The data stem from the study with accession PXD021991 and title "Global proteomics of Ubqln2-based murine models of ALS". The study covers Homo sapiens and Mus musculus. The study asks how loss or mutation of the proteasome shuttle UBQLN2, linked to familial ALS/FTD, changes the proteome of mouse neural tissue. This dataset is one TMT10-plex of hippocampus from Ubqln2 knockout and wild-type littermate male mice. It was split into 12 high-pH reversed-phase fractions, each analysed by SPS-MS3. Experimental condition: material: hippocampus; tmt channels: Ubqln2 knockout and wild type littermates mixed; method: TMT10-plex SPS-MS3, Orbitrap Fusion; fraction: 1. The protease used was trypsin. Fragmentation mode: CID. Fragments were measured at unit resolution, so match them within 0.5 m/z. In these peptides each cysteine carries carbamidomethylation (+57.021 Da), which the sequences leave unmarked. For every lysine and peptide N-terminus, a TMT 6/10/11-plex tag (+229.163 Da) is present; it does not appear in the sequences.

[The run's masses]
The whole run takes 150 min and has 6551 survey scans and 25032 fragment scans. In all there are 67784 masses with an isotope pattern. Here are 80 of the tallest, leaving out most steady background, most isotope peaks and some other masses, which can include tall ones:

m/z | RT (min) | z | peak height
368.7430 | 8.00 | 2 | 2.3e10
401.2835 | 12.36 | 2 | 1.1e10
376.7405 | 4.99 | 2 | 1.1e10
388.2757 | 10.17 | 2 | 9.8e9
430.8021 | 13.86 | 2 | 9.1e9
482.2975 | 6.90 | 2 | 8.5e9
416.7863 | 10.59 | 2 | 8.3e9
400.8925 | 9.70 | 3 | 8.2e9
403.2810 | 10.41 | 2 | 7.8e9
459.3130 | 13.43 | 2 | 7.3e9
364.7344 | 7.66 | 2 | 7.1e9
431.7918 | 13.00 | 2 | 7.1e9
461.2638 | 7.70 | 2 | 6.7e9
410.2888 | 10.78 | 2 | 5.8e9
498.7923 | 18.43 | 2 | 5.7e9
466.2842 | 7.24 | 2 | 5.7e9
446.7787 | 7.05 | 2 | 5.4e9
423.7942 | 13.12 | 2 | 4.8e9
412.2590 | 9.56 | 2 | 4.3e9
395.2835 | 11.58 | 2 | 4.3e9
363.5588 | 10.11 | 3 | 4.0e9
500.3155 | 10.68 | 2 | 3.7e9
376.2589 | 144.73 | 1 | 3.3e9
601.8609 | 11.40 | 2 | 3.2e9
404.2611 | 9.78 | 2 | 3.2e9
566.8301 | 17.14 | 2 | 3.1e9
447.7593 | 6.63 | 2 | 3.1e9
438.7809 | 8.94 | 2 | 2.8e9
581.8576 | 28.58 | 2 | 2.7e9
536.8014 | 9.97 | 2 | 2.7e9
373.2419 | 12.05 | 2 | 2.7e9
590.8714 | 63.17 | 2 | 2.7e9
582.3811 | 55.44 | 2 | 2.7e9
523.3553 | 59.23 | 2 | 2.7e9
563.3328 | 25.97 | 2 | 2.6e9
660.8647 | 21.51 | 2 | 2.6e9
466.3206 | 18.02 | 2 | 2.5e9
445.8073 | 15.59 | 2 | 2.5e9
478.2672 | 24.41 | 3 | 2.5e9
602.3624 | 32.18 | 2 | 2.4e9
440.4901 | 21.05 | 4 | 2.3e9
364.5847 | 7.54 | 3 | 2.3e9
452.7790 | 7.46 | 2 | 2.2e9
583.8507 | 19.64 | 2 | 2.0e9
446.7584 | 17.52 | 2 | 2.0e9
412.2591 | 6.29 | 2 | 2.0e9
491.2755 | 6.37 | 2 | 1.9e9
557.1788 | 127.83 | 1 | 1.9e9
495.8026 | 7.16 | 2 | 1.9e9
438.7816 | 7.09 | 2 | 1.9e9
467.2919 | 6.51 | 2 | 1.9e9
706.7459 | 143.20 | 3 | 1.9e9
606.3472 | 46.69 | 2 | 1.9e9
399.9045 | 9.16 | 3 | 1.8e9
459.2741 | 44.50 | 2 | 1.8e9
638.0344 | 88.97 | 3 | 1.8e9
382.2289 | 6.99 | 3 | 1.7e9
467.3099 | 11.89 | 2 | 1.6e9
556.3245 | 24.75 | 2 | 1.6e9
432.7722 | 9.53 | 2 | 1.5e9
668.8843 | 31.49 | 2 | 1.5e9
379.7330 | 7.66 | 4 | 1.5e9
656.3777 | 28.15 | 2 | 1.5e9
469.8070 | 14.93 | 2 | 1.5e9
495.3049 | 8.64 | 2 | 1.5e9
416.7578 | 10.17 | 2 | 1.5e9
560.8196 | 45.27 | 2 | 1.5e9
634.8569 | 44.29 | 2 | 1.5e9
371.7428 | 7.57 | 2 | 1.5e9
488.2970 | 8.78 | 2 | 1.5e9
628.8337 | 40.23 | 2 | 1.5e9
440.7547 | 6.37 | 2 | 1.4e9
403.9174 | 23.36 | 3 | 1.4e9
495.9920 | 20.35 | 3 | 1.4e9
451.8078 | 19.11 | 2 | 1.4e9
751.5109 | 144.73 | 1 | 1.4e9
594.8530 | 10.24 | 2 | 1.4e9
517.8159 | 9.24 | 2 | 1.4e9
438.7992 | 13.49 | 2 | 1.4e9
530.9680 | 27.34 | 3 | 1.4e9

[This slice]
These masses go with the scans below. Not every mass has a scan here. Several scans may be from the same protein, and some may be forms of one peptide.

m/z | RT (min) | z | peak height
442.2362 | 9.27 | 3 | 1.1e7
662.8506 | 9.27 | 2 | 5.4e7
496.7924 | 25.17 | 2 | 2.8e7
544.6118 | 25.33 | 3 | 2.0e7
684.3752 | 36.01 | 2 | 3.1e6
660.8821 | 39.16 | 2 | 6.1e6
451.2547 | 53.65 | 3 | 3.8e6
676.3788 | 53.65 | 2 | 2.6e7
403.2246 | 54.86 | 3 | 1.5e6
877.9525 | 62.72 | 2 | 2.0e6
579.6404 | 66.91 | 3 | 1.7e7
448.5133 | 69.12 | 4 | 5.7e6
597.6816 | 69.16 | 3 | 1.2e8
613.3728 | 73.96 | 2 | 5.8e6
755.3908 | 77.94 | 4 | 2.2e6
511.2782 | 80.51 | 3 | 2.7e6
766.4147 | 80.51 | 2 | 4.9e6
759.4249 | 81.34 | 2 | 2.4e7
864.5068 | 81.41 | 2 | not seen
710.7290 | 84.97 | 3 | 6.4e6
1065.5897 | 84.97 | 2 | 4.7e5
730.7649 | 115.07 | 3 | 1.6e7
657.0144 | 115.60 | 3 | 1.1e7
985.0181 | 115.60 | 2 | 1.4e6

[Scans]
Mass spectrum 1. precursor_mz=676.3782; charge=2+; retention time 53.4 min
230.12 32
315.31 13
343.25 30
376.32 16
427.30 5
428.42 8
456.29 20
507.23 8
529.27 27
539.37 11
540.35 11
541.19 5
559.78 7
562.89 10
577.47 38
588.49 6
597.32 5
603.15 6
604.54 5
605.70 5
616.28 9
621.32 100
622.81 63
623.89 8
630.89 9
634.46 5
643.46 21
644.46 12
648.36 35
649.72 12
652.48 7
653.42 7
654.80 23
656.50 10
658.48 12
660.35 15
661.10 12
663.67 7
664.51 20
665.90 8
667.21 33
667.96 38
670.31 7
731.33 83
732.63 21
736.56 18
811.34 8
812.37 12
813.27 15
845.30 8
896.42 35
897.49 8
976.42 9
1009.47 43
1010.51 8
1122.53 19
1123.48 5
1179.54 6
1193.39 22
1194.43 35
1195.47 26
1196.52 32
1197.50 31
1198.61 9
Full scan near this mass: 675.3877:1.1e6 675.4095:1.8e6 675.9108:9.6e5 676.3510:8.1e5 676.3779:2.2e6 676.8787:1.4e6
Putative peptide: LLCDNMK (very strong, 99%)
From: Small G protein signaling modulator 1 (Sgsm1, Q8BPQ7)
Labelled peaks:
315.31  a_1
343.25  b_1
376.32  y_1
428.42  a_2
456.29  b_2
507.23  y_2
588.49  a_3
616.28  b_3
621.32  y_3
667.21  precursor-H2O(2+)
731.33  b_4
845.30  b_5
896.42  y_5
897.49  y_5 iso1
976.42  b_6
1009.47  y_6
1010.51  y_6 iso1

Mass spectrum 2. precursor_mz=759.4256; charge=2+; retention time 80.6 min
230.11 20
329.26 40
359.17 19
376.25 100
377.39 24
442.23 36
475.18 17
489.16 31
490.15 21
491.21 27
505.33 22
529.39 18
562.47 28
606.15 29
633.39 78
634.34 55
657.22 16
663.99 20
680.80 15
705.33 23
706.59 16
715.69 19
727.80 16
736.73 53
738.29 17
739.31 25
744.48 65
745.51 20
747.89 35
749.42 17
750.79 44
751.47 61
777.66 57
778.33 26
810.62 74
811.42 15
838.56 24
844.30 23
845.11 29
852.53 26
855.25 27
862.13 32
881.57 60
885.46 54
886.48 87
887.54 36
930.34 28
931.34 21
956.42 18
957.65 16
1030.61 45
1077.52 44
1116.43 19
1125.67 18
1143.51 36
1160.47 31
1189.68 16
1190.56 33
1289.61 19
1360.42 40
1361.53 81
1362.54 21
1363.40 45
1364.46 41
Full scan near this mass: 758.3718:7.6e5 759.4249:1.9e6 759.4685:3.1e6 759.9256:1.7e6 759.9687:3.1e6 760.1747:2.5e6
Putative peptide: ECFTYVLK (moderate, 75%)
From: Xaa-Pro aminopeptidase 1 (Xpnpep1, Q6P1B1), if the peptide is right
Labelled peaks:
359.17  b_1
376.25  y_1
377.39  y_1 iso1
489.16  y_2
491.21  a_2
749.42  b_4-H2O
750.79  precursor-H2O(2+)
751.47  y_4
852.53  y_5
930.34  b_5
931.34  b_5 iso1

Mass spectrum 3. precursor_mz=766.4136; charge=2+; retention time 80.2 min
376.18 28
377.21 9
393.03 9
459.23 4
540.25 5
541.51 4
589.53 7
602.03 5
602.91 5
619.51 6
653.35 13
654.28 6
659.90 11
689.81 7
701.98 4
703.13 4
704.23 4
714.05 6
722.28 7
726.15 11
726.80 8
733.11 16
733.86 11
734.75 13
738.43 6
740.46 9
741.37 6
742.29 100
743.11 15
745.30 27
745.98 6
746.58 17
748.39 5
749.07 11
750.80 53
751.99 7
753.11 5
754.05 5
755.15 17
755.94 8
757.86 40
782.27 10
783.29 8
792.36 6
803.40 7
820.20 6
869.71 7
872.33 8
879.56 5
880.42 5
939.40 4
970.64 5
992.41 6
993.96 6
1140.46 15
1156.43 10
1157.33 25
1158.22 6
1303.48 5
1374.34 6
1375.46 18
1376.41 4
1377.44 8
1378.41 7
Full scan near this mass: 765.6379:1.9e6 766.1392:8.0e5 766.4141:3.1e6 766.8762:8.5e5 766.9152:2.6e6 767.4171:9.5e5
Putative peptide: YFLEMQDK (very strong, 98%)
From: Microtubule-associated serine/threonine-protein kinase 3 (Mast3, Q3U214)
Labelled peaks:
376.18  y_1
377.21  y_1 iso1
393.03  b_1
540.25  b_2
653.35  b_3
654.28  b_3 iso1
782.27  b_4
992.41  y_6
1156.43  b_7

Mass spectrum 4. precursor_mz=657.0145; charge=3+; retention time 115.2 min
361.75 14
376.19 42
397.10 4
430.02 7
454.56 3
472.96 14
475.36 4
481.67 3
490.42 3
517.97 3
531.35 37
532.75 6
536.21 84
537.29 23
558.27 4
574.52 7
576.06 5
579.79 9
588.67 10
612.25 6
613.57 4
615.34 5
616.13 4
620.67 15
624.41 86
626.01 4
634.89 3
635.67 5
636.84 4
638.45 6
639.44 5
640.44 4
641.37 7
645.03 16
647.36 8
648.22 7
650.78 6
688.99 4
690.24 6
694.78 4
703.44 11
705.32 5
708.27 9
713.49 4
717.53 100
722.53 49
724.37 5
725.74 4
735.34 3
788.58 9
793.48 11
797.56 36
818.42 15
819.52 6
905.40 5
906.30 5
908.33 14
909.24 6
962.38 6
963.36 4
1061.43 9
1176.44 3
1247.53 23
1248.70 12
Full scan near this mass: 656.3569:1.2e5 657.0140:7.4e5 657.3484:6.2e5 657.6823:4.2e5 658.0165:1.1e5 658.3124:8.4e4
Putative peptide: AEQFLSGVDAWCK (very strong, 99%)
From: Kalirin (Kalrn, A2CG49)
Labelled peaks:
361.75  y_3(2+)
376.19  y_1
397.10  y_4(2+)
472.96  b_7-H2O(2+)
481.67  b_7(2+)
531.35  b_8(2+)
532.75  y_7(2+)
536.21  y_2
537.29  y_2 iso1
558.27  b_3
579.79  b_9-H2O(2+)
588.67  b_9(2+)
624.41  b_10(2+)
708.27  b_11-H2O(2+)
717.53  b_11(2+)
722.53  y_3
788.58  b_12-H2O(2+)
793.48  y_4
797.56  b_12(2+)
818.42  b_5
819.52  b_5 iso1
905.40  b_6
908.33  y_5
909.24  y_5 iso1
962.38  b_7
963.36  b_7 iso1
1061.43  b_8
1176.44  b_9
1247.53  b_10
1248.70  b_10 iso1

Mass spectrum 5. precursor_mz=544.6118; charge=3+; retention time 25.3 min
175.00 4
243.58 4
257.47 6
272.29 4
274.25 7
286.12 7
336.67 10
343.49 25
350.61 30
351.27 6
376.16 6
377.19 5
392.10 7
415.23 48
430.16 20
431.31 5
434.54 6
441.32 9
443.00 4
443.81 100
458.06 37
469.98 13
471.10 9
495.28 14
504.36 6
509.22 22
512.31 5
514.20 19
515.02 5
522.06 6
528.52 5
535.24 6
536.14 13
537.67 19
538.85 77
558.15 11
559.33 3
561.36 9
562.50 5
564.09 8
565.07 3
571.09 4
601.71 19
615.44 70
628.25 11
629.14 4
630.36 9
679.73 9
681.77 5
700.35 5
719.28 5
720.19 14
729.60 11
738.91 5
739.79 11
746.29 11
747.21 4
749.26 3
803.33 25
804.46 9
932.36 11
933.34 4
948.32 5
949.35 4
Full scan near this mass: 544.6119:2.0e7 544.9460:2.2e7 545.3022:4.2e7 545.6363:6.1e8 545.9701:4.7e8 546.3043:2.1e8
Putative peptide: FHGEEGMGQGVVR (very strong, 99%)
From: E3 ubiquitin-protein ligase HACE1 (Hace1, Q3U0D9)
Labelled peaks:
175.00  y_1
286.12  b_3(2+)
350.61  b_4(2+)
415.23  b_5(2+)
430.16  y_4
431.31  y_4 iso1
443.81  b_6(2+)
509.22  b_7(2+)
514.20  b_2
515.02  b_2 iso1
537.67  b_8(2+)
538.85  precursor-H2O(3+)
558.15  y_5
559.33  y_5 iso1
601.71  b_9(2+)
615.44  y_6
628.25  y_12(2+)
630.36  b_10(2+)
679.73  b_11(2+)
700.35  b_4
729.60  b_12(2+)
746.29  y_7
747.21  y_7 iso1
803.33  y_8
804.46  y_8 iso1
932.36  y_9
933.34  y_9 iso1

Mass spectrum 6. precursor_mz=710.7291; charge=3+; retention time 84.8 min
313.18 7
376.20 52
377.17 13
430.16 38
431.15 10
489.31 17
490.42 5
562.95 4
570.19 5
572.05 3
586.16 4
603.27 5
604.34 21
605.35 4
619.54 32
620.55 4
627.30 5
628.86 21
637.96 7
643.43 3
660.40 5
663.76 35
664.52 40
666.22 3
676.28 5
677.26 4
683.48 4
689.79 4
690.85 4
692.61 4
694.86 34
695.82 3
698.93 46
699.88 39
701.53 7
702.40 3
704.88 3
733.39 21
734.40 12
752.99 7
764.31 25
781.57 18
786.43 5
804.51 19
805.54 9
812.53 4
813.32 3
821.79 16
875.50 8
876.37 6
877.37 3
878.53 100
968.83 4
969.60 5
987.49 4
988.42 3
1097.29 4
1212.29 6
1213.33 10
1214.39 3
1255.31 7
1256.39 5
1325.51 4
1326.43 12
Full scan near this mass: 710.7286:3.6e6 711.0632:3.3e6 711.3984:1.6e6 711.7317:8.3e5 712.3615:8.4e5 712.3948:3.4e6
Putative peptide: SIPGPADSSTLAAEDLK (very strong, 99%)
From: E3 ubiquitin-protein ligase TTC3 (Ttc3, O88196)
Labelled peaks:
376.20  y_1
377.17  y_1 iso1
430.16  b_2
431.15  b_2 iso1
489.31  y_2
490.42  y_2 iso1
604.34  y_3
605.35  y_3 iso1
619.54  b_11-H2O(2+)
663.76  b_12(2+)
689.79  y_11(2+)
733.39  y_4
764.31  b_14(2+)
786.43  y_5-H2O
804.51  y_5
805.54  y_5 iso1
821.79  b_15(2+)
875.50  y_6

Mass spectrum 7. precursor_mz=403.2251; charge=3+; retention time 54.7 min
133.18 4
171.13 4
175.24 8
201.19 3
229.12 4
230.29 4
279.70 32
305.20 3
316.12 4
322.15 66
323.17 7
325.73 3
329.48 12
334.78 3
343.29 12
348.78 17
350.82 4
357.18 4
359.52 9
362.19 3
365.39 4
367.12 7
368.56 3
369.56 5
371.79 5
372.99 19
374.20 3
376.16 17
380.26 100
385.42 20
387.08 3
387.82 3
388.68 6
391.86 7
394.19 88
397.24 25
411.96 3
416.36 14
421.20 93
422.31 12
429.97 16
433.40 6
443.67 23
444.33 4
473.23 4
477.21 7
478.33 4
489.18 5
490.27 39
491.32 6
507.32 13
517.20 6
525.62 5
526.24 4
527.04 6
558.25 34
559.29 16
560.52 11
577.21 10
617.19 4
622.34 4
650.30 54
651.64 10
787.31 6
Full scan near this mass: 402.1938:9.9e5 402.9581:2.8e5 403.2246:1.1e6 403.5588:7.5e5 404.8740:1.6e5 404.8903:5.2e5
Putative peptide: IFCHVFR (very strong, 99%)
From: E3 ubiquitin-protein ligase HACE1 (Hace1, Q3U0D9)
Labelled peaks:
279.70  y_4(2+)
322.15  y_2
343.29  b_1
359.52  y_5(2+)
385.42  b_4-H2O(2+)
394.19  b_4(2+)
397.24  precursor-H2O(3+)
421.20  y_3
422.31  y_3 iso1
443.67  b_5(2+)
490.27  b_2
491.32  b_2 iso1
517.20  b_6(2+)
558.25  y_4
559.29  y_4 iso1
622.34  a_3
650.30  b_3
787.31  b_4

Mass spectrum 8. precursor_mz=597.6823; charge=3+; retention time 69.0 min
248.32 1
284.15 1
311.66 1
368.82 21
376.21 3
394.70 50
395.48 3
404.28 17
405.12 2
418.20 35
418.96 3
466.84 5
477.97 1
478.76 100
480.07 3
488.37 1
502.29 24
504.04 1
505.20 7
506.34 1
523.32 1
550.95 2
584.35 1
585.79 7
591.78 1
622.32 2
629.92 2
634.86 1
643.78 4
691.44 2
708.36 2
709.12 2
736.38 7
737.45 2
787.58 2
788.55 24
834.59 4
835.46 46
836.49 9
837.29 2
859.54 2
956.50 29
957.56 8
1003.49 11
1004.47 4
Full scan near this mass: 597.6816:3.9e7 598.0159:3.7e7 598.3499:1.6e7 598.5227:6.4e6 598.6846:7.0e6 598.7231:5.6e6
Putative peptide: HGVVGGVPAPWEK (very strong, 99%)
From: Glutamate receptor ionotropic, NMDA 2B (Grin2b, Q01097)
Labelled peaks:
368.82  b_6(2+)
376.21  y_1
394.70  y_4(2+)
418.20  b_7(2+)
466.84  b_8(2+)
478.76  y_6(2+)
502.29  b_9(2+)
523.32  b_3
585.79  y_9(2+)
622.32  b_4
643.78  b_11(2+)
691.44  y_3
708.36  b_12(2+)
736.38  b_6
737.45  b_6 iso1
788.55  y_4
835.46  b_7
836.49  b_7 iso1
859.54  y_5
956.50  y_6
957.56  y_6 iso1
1003.49  b_9
1004.47  b_9 iso1

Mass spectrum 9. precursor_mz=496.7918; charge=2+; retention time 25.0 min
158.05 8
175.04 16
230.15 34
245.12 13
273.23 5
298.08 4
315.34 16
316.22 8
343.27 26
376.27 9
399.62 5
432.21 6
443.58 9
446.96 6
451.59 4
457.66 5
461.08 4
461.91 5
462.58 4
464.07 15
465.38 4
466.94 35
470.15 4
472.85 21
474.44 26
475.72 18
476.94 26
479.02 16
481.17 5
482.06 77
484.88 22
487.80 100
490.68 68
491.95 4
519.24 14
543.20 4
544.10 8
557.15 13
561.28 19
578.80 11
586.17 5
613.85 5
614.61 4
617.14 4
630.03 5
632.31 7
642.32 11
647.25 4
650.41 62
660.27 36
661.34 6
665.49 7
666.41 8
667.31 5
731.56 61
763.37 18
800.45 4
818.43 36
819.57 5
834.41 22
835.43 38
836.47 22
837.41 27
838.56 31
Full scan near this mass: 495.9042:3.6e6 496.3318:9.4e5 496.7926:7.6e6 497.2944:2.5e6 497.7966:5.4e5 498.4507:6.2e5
Putative peptide: IMSVASR (very strong, 99%)
From: Kalirin (Kalrn, A2CG49)
Labelled peaks:
158.05  y_1-NH3
175.04  y_1
245.12  y_2-NH3
315.34  a_1
343.27  b_1
432.21  y_4
474.44  b_2
487.80  precursor-H2O(2+)
519.24  y_5
543.20  b_3-H2O
561.28  b_3
642.32  b_4-H2O
650.41  y_6
660.27  b_4
661.34  b_4 iso1
731.56  b_5
800.45  b_6-H2O
818.43  b_6
819.57  b_6 iso1

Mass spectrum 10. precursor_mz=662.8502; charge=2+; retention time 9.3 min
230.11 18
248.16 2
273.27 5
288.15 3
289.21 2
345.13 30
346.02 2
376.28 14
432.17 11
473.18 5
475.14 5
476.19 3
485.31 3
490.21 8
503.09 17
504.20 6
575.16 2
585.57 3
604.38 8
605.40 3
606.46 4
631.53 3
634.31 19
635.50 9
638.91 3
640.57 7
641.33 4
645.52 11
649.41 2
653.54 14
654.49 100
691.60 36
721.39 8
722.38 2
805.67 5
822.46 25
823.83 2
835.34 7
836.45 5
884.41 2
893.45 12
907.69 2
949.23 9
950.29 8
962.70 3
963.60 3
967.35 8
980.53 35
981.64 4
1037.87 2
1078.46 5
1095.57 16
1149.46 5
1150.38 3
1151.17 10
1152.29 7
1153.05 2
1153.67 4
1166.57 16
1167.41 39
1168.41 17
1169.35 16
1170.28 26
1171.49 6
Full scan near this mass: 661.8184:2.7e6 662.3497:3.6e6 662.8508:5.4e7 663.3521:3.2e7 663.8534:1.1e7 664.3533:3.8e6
Putative peptide: DSAMSNNK (very strong, 99%)
From: Kalirin (Kalrn, A2CG49)
Labelled peaks:
345.13  b_1
376.28  y_1
432.17  b_2
475.14  a_3
485.31  b_3-H2O
490.21  y_2
503.09  b_3
504.20  b_3 iso1
604.38  y_3
605.40  y_3 iso1
634.31  b_4
635.50  b_4 iso1
691.60  y_4
721.39  b_5
722.38  b_5 iso1
822.46  y_5
835.34  b_6
836.45  b_6 iso1
893.45  y_6
949.23  b_7
980.53  y_7
981.64  y_7 iso1

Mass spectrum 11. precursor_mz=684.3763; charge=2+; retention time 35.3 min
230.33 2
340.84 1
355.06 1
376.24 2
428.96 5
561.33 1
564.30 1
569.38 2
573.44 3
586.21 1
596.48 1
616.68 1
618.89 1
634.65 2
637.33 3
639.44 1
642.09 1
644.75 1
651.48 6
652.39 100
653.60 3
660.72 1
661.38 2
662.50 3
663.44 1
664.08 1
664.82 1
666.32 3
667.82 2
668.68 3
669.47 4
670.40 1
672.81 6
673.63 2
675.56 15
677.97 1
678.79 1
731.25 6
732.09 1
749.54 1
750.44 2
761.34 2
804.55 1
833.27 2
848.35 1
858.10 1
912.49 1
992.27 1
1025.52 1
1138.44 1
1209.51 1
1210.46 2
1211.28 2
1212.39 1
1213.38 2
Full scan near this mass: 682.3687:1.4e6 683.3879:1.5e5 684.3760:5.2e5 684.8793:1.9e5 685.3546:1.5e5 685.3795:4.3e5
Compared with scan 1, the neutral mass is about 16.00 Da heavier. Shared peaks include scan 1's b_4 and y_1. Shifted by that mass: scan 1's y_3 to 637.33.
Putative peptide: LLCDNM(+15.99)K (moderate, 80%) or LLCTCDK (very weak, 10%)
Another sequence also explains some of the peaks.
From: Small G protein signaling modulator 1 (Sgsm1, Q8BPQ7), if the peptide is right
Labelled peaks, assuming the first:
376.24  y_1
637.33  y_3
675.56  precursor-H2O(2+)
731.25  b_4
732.09  b_4 iso1

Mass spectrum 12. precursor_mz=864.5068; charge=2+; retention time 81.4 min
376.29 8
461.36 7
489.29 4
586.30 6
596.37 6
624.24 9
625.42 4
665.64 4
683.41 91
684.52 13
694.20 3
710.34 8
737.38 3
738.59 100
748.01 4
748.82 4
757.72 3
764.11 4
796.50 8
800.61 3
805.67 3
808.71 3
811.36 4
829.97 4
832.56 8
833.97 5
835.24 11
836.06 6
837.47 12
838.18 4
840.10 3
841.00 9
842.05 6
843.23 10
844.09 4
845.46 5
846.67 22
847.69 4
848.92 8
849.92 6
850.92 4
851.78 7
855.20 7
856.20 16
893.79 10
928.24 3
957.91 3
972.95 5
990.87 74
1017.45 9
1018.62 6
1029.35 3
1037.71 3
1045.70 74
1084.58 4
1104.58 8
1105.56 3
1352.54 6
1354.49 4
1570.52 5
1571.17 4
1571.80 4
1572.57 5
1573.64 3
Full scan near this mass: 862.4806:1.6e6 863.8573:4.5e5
Putative peptide: GSSYNPPLPPLK (very strong, 99%)
From: Kalirin (Kalrn, A2CG49)
Labelled peaks:
376.29  y_1
461.36  b_3
489.29  y_2
586.30  y_3
596.37  a_4
624.24  b_4
625.42  b_4 iso1
683.41  y_4
684.52  y_4 iso1
710.34  a_5
738.59  b_5
796.50  y_5
835.24  b_6
836.06  b_6 iso1
893.79  y_6
990.87  y_7
1017.45  a_8
1045.70  b_8
1104.58  y_8
1105.56  y_8 iso1
1352.54  b_11

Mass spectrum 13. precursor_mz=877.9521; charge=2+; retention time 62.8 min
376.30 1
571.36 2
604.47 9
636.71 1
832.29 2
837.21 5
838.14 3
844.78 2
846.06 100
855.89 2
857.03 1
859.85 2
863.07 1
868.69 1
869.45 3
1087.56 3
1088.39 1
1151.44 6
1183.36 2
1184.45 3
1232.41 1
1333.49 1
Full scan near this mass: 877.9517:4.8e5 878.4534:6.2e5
Putative peptide: QMDNNWTLM(+15.99)K (strong, 90%)
From: Xaa-Pro aminopeptidase 1 (Xpnpep1, Q6P1B1)
Labelled peaks:
376.30  y_1
604.47  b_3
832.29  b_5
1151.44  y_7

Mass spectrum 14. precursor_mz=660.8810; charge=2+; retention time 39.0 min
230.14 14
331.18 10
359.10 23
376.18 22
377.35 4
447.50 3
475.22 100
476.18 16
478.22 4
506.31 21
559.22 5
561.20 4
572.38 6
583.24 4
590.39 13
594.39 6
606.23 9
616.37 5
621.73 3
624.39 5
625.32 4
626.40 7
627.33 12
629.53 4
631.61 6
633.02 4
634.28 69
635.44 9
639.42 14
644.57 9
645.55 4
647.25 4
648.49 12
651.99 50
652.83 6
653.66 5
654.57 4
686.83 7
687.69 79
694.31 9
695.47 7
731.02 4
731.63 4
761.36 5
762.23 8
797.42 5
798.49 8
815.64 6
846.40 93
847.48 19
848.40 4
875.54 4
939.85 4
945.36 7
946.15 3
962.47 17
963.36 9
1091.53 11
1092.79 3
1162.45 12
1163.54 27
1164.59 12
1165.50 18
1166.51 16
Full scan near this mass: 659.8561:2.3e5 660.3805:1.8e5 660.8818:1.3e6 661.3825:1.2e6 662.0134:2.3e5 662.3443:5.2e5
Putative peptide: EFQPDVK (very strong, 99%)
From: E3 ubiquitin-protein ligase TTC3 (Ttc3, O88196)
Labelled peaks:
331.18  a_1
359.10  b_1
376.18  y_1
377.35  y_1 iso1
475.22  y_2
476.18  y_2 iso1
478.22  a_2
506.31  b_2
572.38  y_3-H2O
590.39  y_3
606.23  a_3
616.37  b_3-H2O
634.28  b_3
635.44  b_3 iso1
651.99  precursor-H2O(2+)
687.69  y_4
797.42  y_5-H2O
798.49  y_5-NH3
846.40  b_5
847.48  b_5 iso1
945.36  b_6
962.47  y_6
963.36  y_6 iso1

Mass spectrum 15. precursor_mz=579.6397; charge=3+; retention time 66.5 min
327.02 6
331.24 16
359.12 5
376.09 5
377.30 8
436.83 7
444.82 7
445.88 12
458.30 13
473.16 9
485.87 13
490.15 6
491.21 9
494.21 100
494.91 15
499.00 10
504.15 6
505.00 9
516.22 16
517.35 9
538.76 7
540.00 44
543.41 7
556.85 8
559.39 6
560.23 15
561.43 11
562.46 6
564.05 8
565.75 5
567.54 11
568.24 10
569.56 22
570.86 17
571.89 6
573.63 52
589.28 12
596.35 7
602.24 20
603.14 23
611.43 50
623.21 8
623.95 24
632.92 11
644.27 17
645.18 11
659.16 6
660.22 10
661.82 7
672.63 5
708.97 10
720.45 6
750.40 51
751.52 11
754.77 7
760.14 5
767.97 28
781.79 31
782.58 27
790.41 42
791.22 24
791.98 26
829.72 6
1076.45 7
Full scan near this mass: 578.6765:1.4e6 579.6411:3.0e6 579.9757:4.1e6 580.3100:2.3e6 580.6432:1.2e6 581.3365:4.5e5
Putative peptide: FQRPNDFSPPFR (very strong, 99%)
From: Glutamate receptor ionotropic, NMDA 2B (Grin2b, Q01097)
Labelled peaks:
331.24  b_3(2+)
377.30  b_1
436.83  b_5(2+)
490.15  y_8(2+)
494.21  b_6(2+)
516.22  y_4
538.76  y_9(2+)
568.24  b_7(2+)
573.63  precursor-H2O(3+)
602.24  b_8-H2O(2+)
603.14  y_5
611.43  b_8(2+)
644.27  b_3-NH3
660.22  b_9(2+)
750.40  y_6
751.52  y_6 iso1
781.79  b_11(2+)
1076.45  y_9

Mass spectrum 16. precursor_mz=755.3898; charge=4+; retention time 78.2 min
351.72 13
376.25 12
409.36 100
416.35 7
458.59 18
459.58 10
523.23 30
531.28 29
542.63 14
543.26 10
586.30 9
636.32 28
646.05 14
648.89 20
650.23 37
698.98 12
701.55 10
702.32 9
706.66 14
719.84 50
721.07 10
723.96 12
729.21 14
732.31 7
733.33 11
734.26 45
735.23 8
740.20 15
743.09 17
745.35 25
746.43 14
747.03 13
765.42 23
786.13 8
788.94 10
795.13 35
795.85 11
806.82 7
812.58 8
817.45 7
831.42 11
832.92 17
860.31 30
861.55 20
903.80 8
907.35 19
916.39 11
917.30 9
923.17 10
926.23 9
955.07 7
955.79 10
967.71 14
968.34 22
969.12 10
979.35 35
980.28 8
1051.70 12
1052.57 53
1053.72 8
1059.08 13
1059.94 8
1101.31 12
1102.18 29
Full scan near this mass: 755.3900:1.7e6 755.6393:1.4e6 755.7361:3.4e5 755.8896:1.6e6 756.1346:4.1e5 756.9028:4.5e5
Putative peptide: KDDVPAPDGNSCEICHEIFK (very strong, 99%)
From: E3 ubiquitin-protein ligase TTC3 (Ttc3, O88196)
Labelled peaks:
351.72  b_2(2+)
376.25  y_1
409.36  b_3(2+)
523.23  y_2
636.32  y_3
648.89  b_8(2+)
734.26  b_10(2+)
765.42  y_4
795.13  b_17(3+)
817.45  b_3
916.39  b_4
968.34  y_14(2+)
979.35  b_14(2+)
1059.08  b_15(2+)
1101.31  y_17(2+)

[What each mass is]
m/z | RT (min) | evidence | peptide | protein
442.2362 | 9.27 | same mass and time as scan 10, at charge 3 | DSAMSNNK | Kalrn
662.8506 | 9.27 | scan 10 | DSAMSNNK | Kalrn
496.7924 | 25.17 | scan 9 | IMSVASR | Kalrn
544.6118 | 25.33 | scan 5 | FHGEEGMGQGVVR | Hace1
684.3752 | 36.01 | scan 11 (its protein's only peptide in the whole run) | LLCDNM(+15.99)K (uncertain) | Sgsm1, if the peptide is right (rests on one peptide)
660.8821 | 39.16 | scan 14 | EFQPDVK | Ttc3
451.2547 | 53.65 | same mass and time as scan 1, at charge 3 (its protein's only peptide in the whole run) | LLCDNMK | Sgsm1 (rests on one peptide)
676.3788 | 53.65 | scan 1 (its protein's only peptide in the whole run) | LLCDNMK | Sgsm1 (rests on one peptide)
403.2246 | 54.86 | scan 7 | IFCHVFR | Hace1
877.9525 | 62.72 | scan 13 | QMDNNWTLM(+15.99)K | Xpnpep1
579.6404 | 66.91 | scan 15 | FQRPNDFSPPFR | Grin2b
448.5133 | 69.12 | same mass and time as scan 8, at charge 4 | HGVVGGVPAPWEK | Grin2b
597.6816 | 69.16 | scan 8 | HGVVGGVPAPWEK | Grin2b
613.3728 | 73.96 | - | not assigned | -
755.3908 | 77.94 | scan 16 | KDDVPAPDGNSCEICHEIFK | Ttc3
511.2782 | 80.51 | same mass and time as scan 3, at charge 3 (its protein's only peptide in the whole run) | YFLEMQDK | Mast3 (rests on one peptide)
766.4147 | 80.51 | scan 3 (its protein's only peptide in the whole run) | YFLEMQDK | Mast3 (rests on one peptide)
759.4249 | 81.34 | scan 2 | ECFTYVLK (uncertain) | Xpnpep1, if the peptide is right
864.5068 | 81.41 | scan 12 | GSSYNPPLPPLK | Kalrn
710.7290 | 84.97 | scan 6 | SIPGPADSSTLAAEDLK | Ttc3
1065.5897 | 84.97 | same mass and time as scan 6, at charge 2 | SIPGPADSSTLAAEDLK | Ttc3
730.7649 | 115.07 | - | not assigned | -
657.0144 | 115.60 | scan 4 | AEQFLSGVDAWCK | Kalrn
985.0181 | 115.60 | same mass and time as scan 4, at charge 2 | AEQFLSGVDAWCK | Kalrn

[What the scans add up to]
- Scans 4, 9, 10 and 12: 4 peptides of Kalirin (Kalrn, A2CG49). These scans cover residues 353-359, 406-418, 705-712 and 2250-2261 of its 2964 residues.
- Scans 5 and 7: 2 peptides of E3 ubiquitin-protein ligase HACE1 (Hace1, Q3U0D9). These scans cover residues 326-332 and 586-598 of its 909 residues.
- Scans 6, 14 and 16: 3 peptides of E3 ubiquitin-protein ligase TTC3 (Ttc3, O88196). These scans cover residues 1212-1218, 1228-1244 and 1920-1939 of its 1979 residues.
- Scans 8 and 15: 2 peptides of Glutamate receptor ionotropic, NMDA 2B (Grin2b, Q01097). These scans cover residues 671-682 and 1187-1199 of its 1482 residues.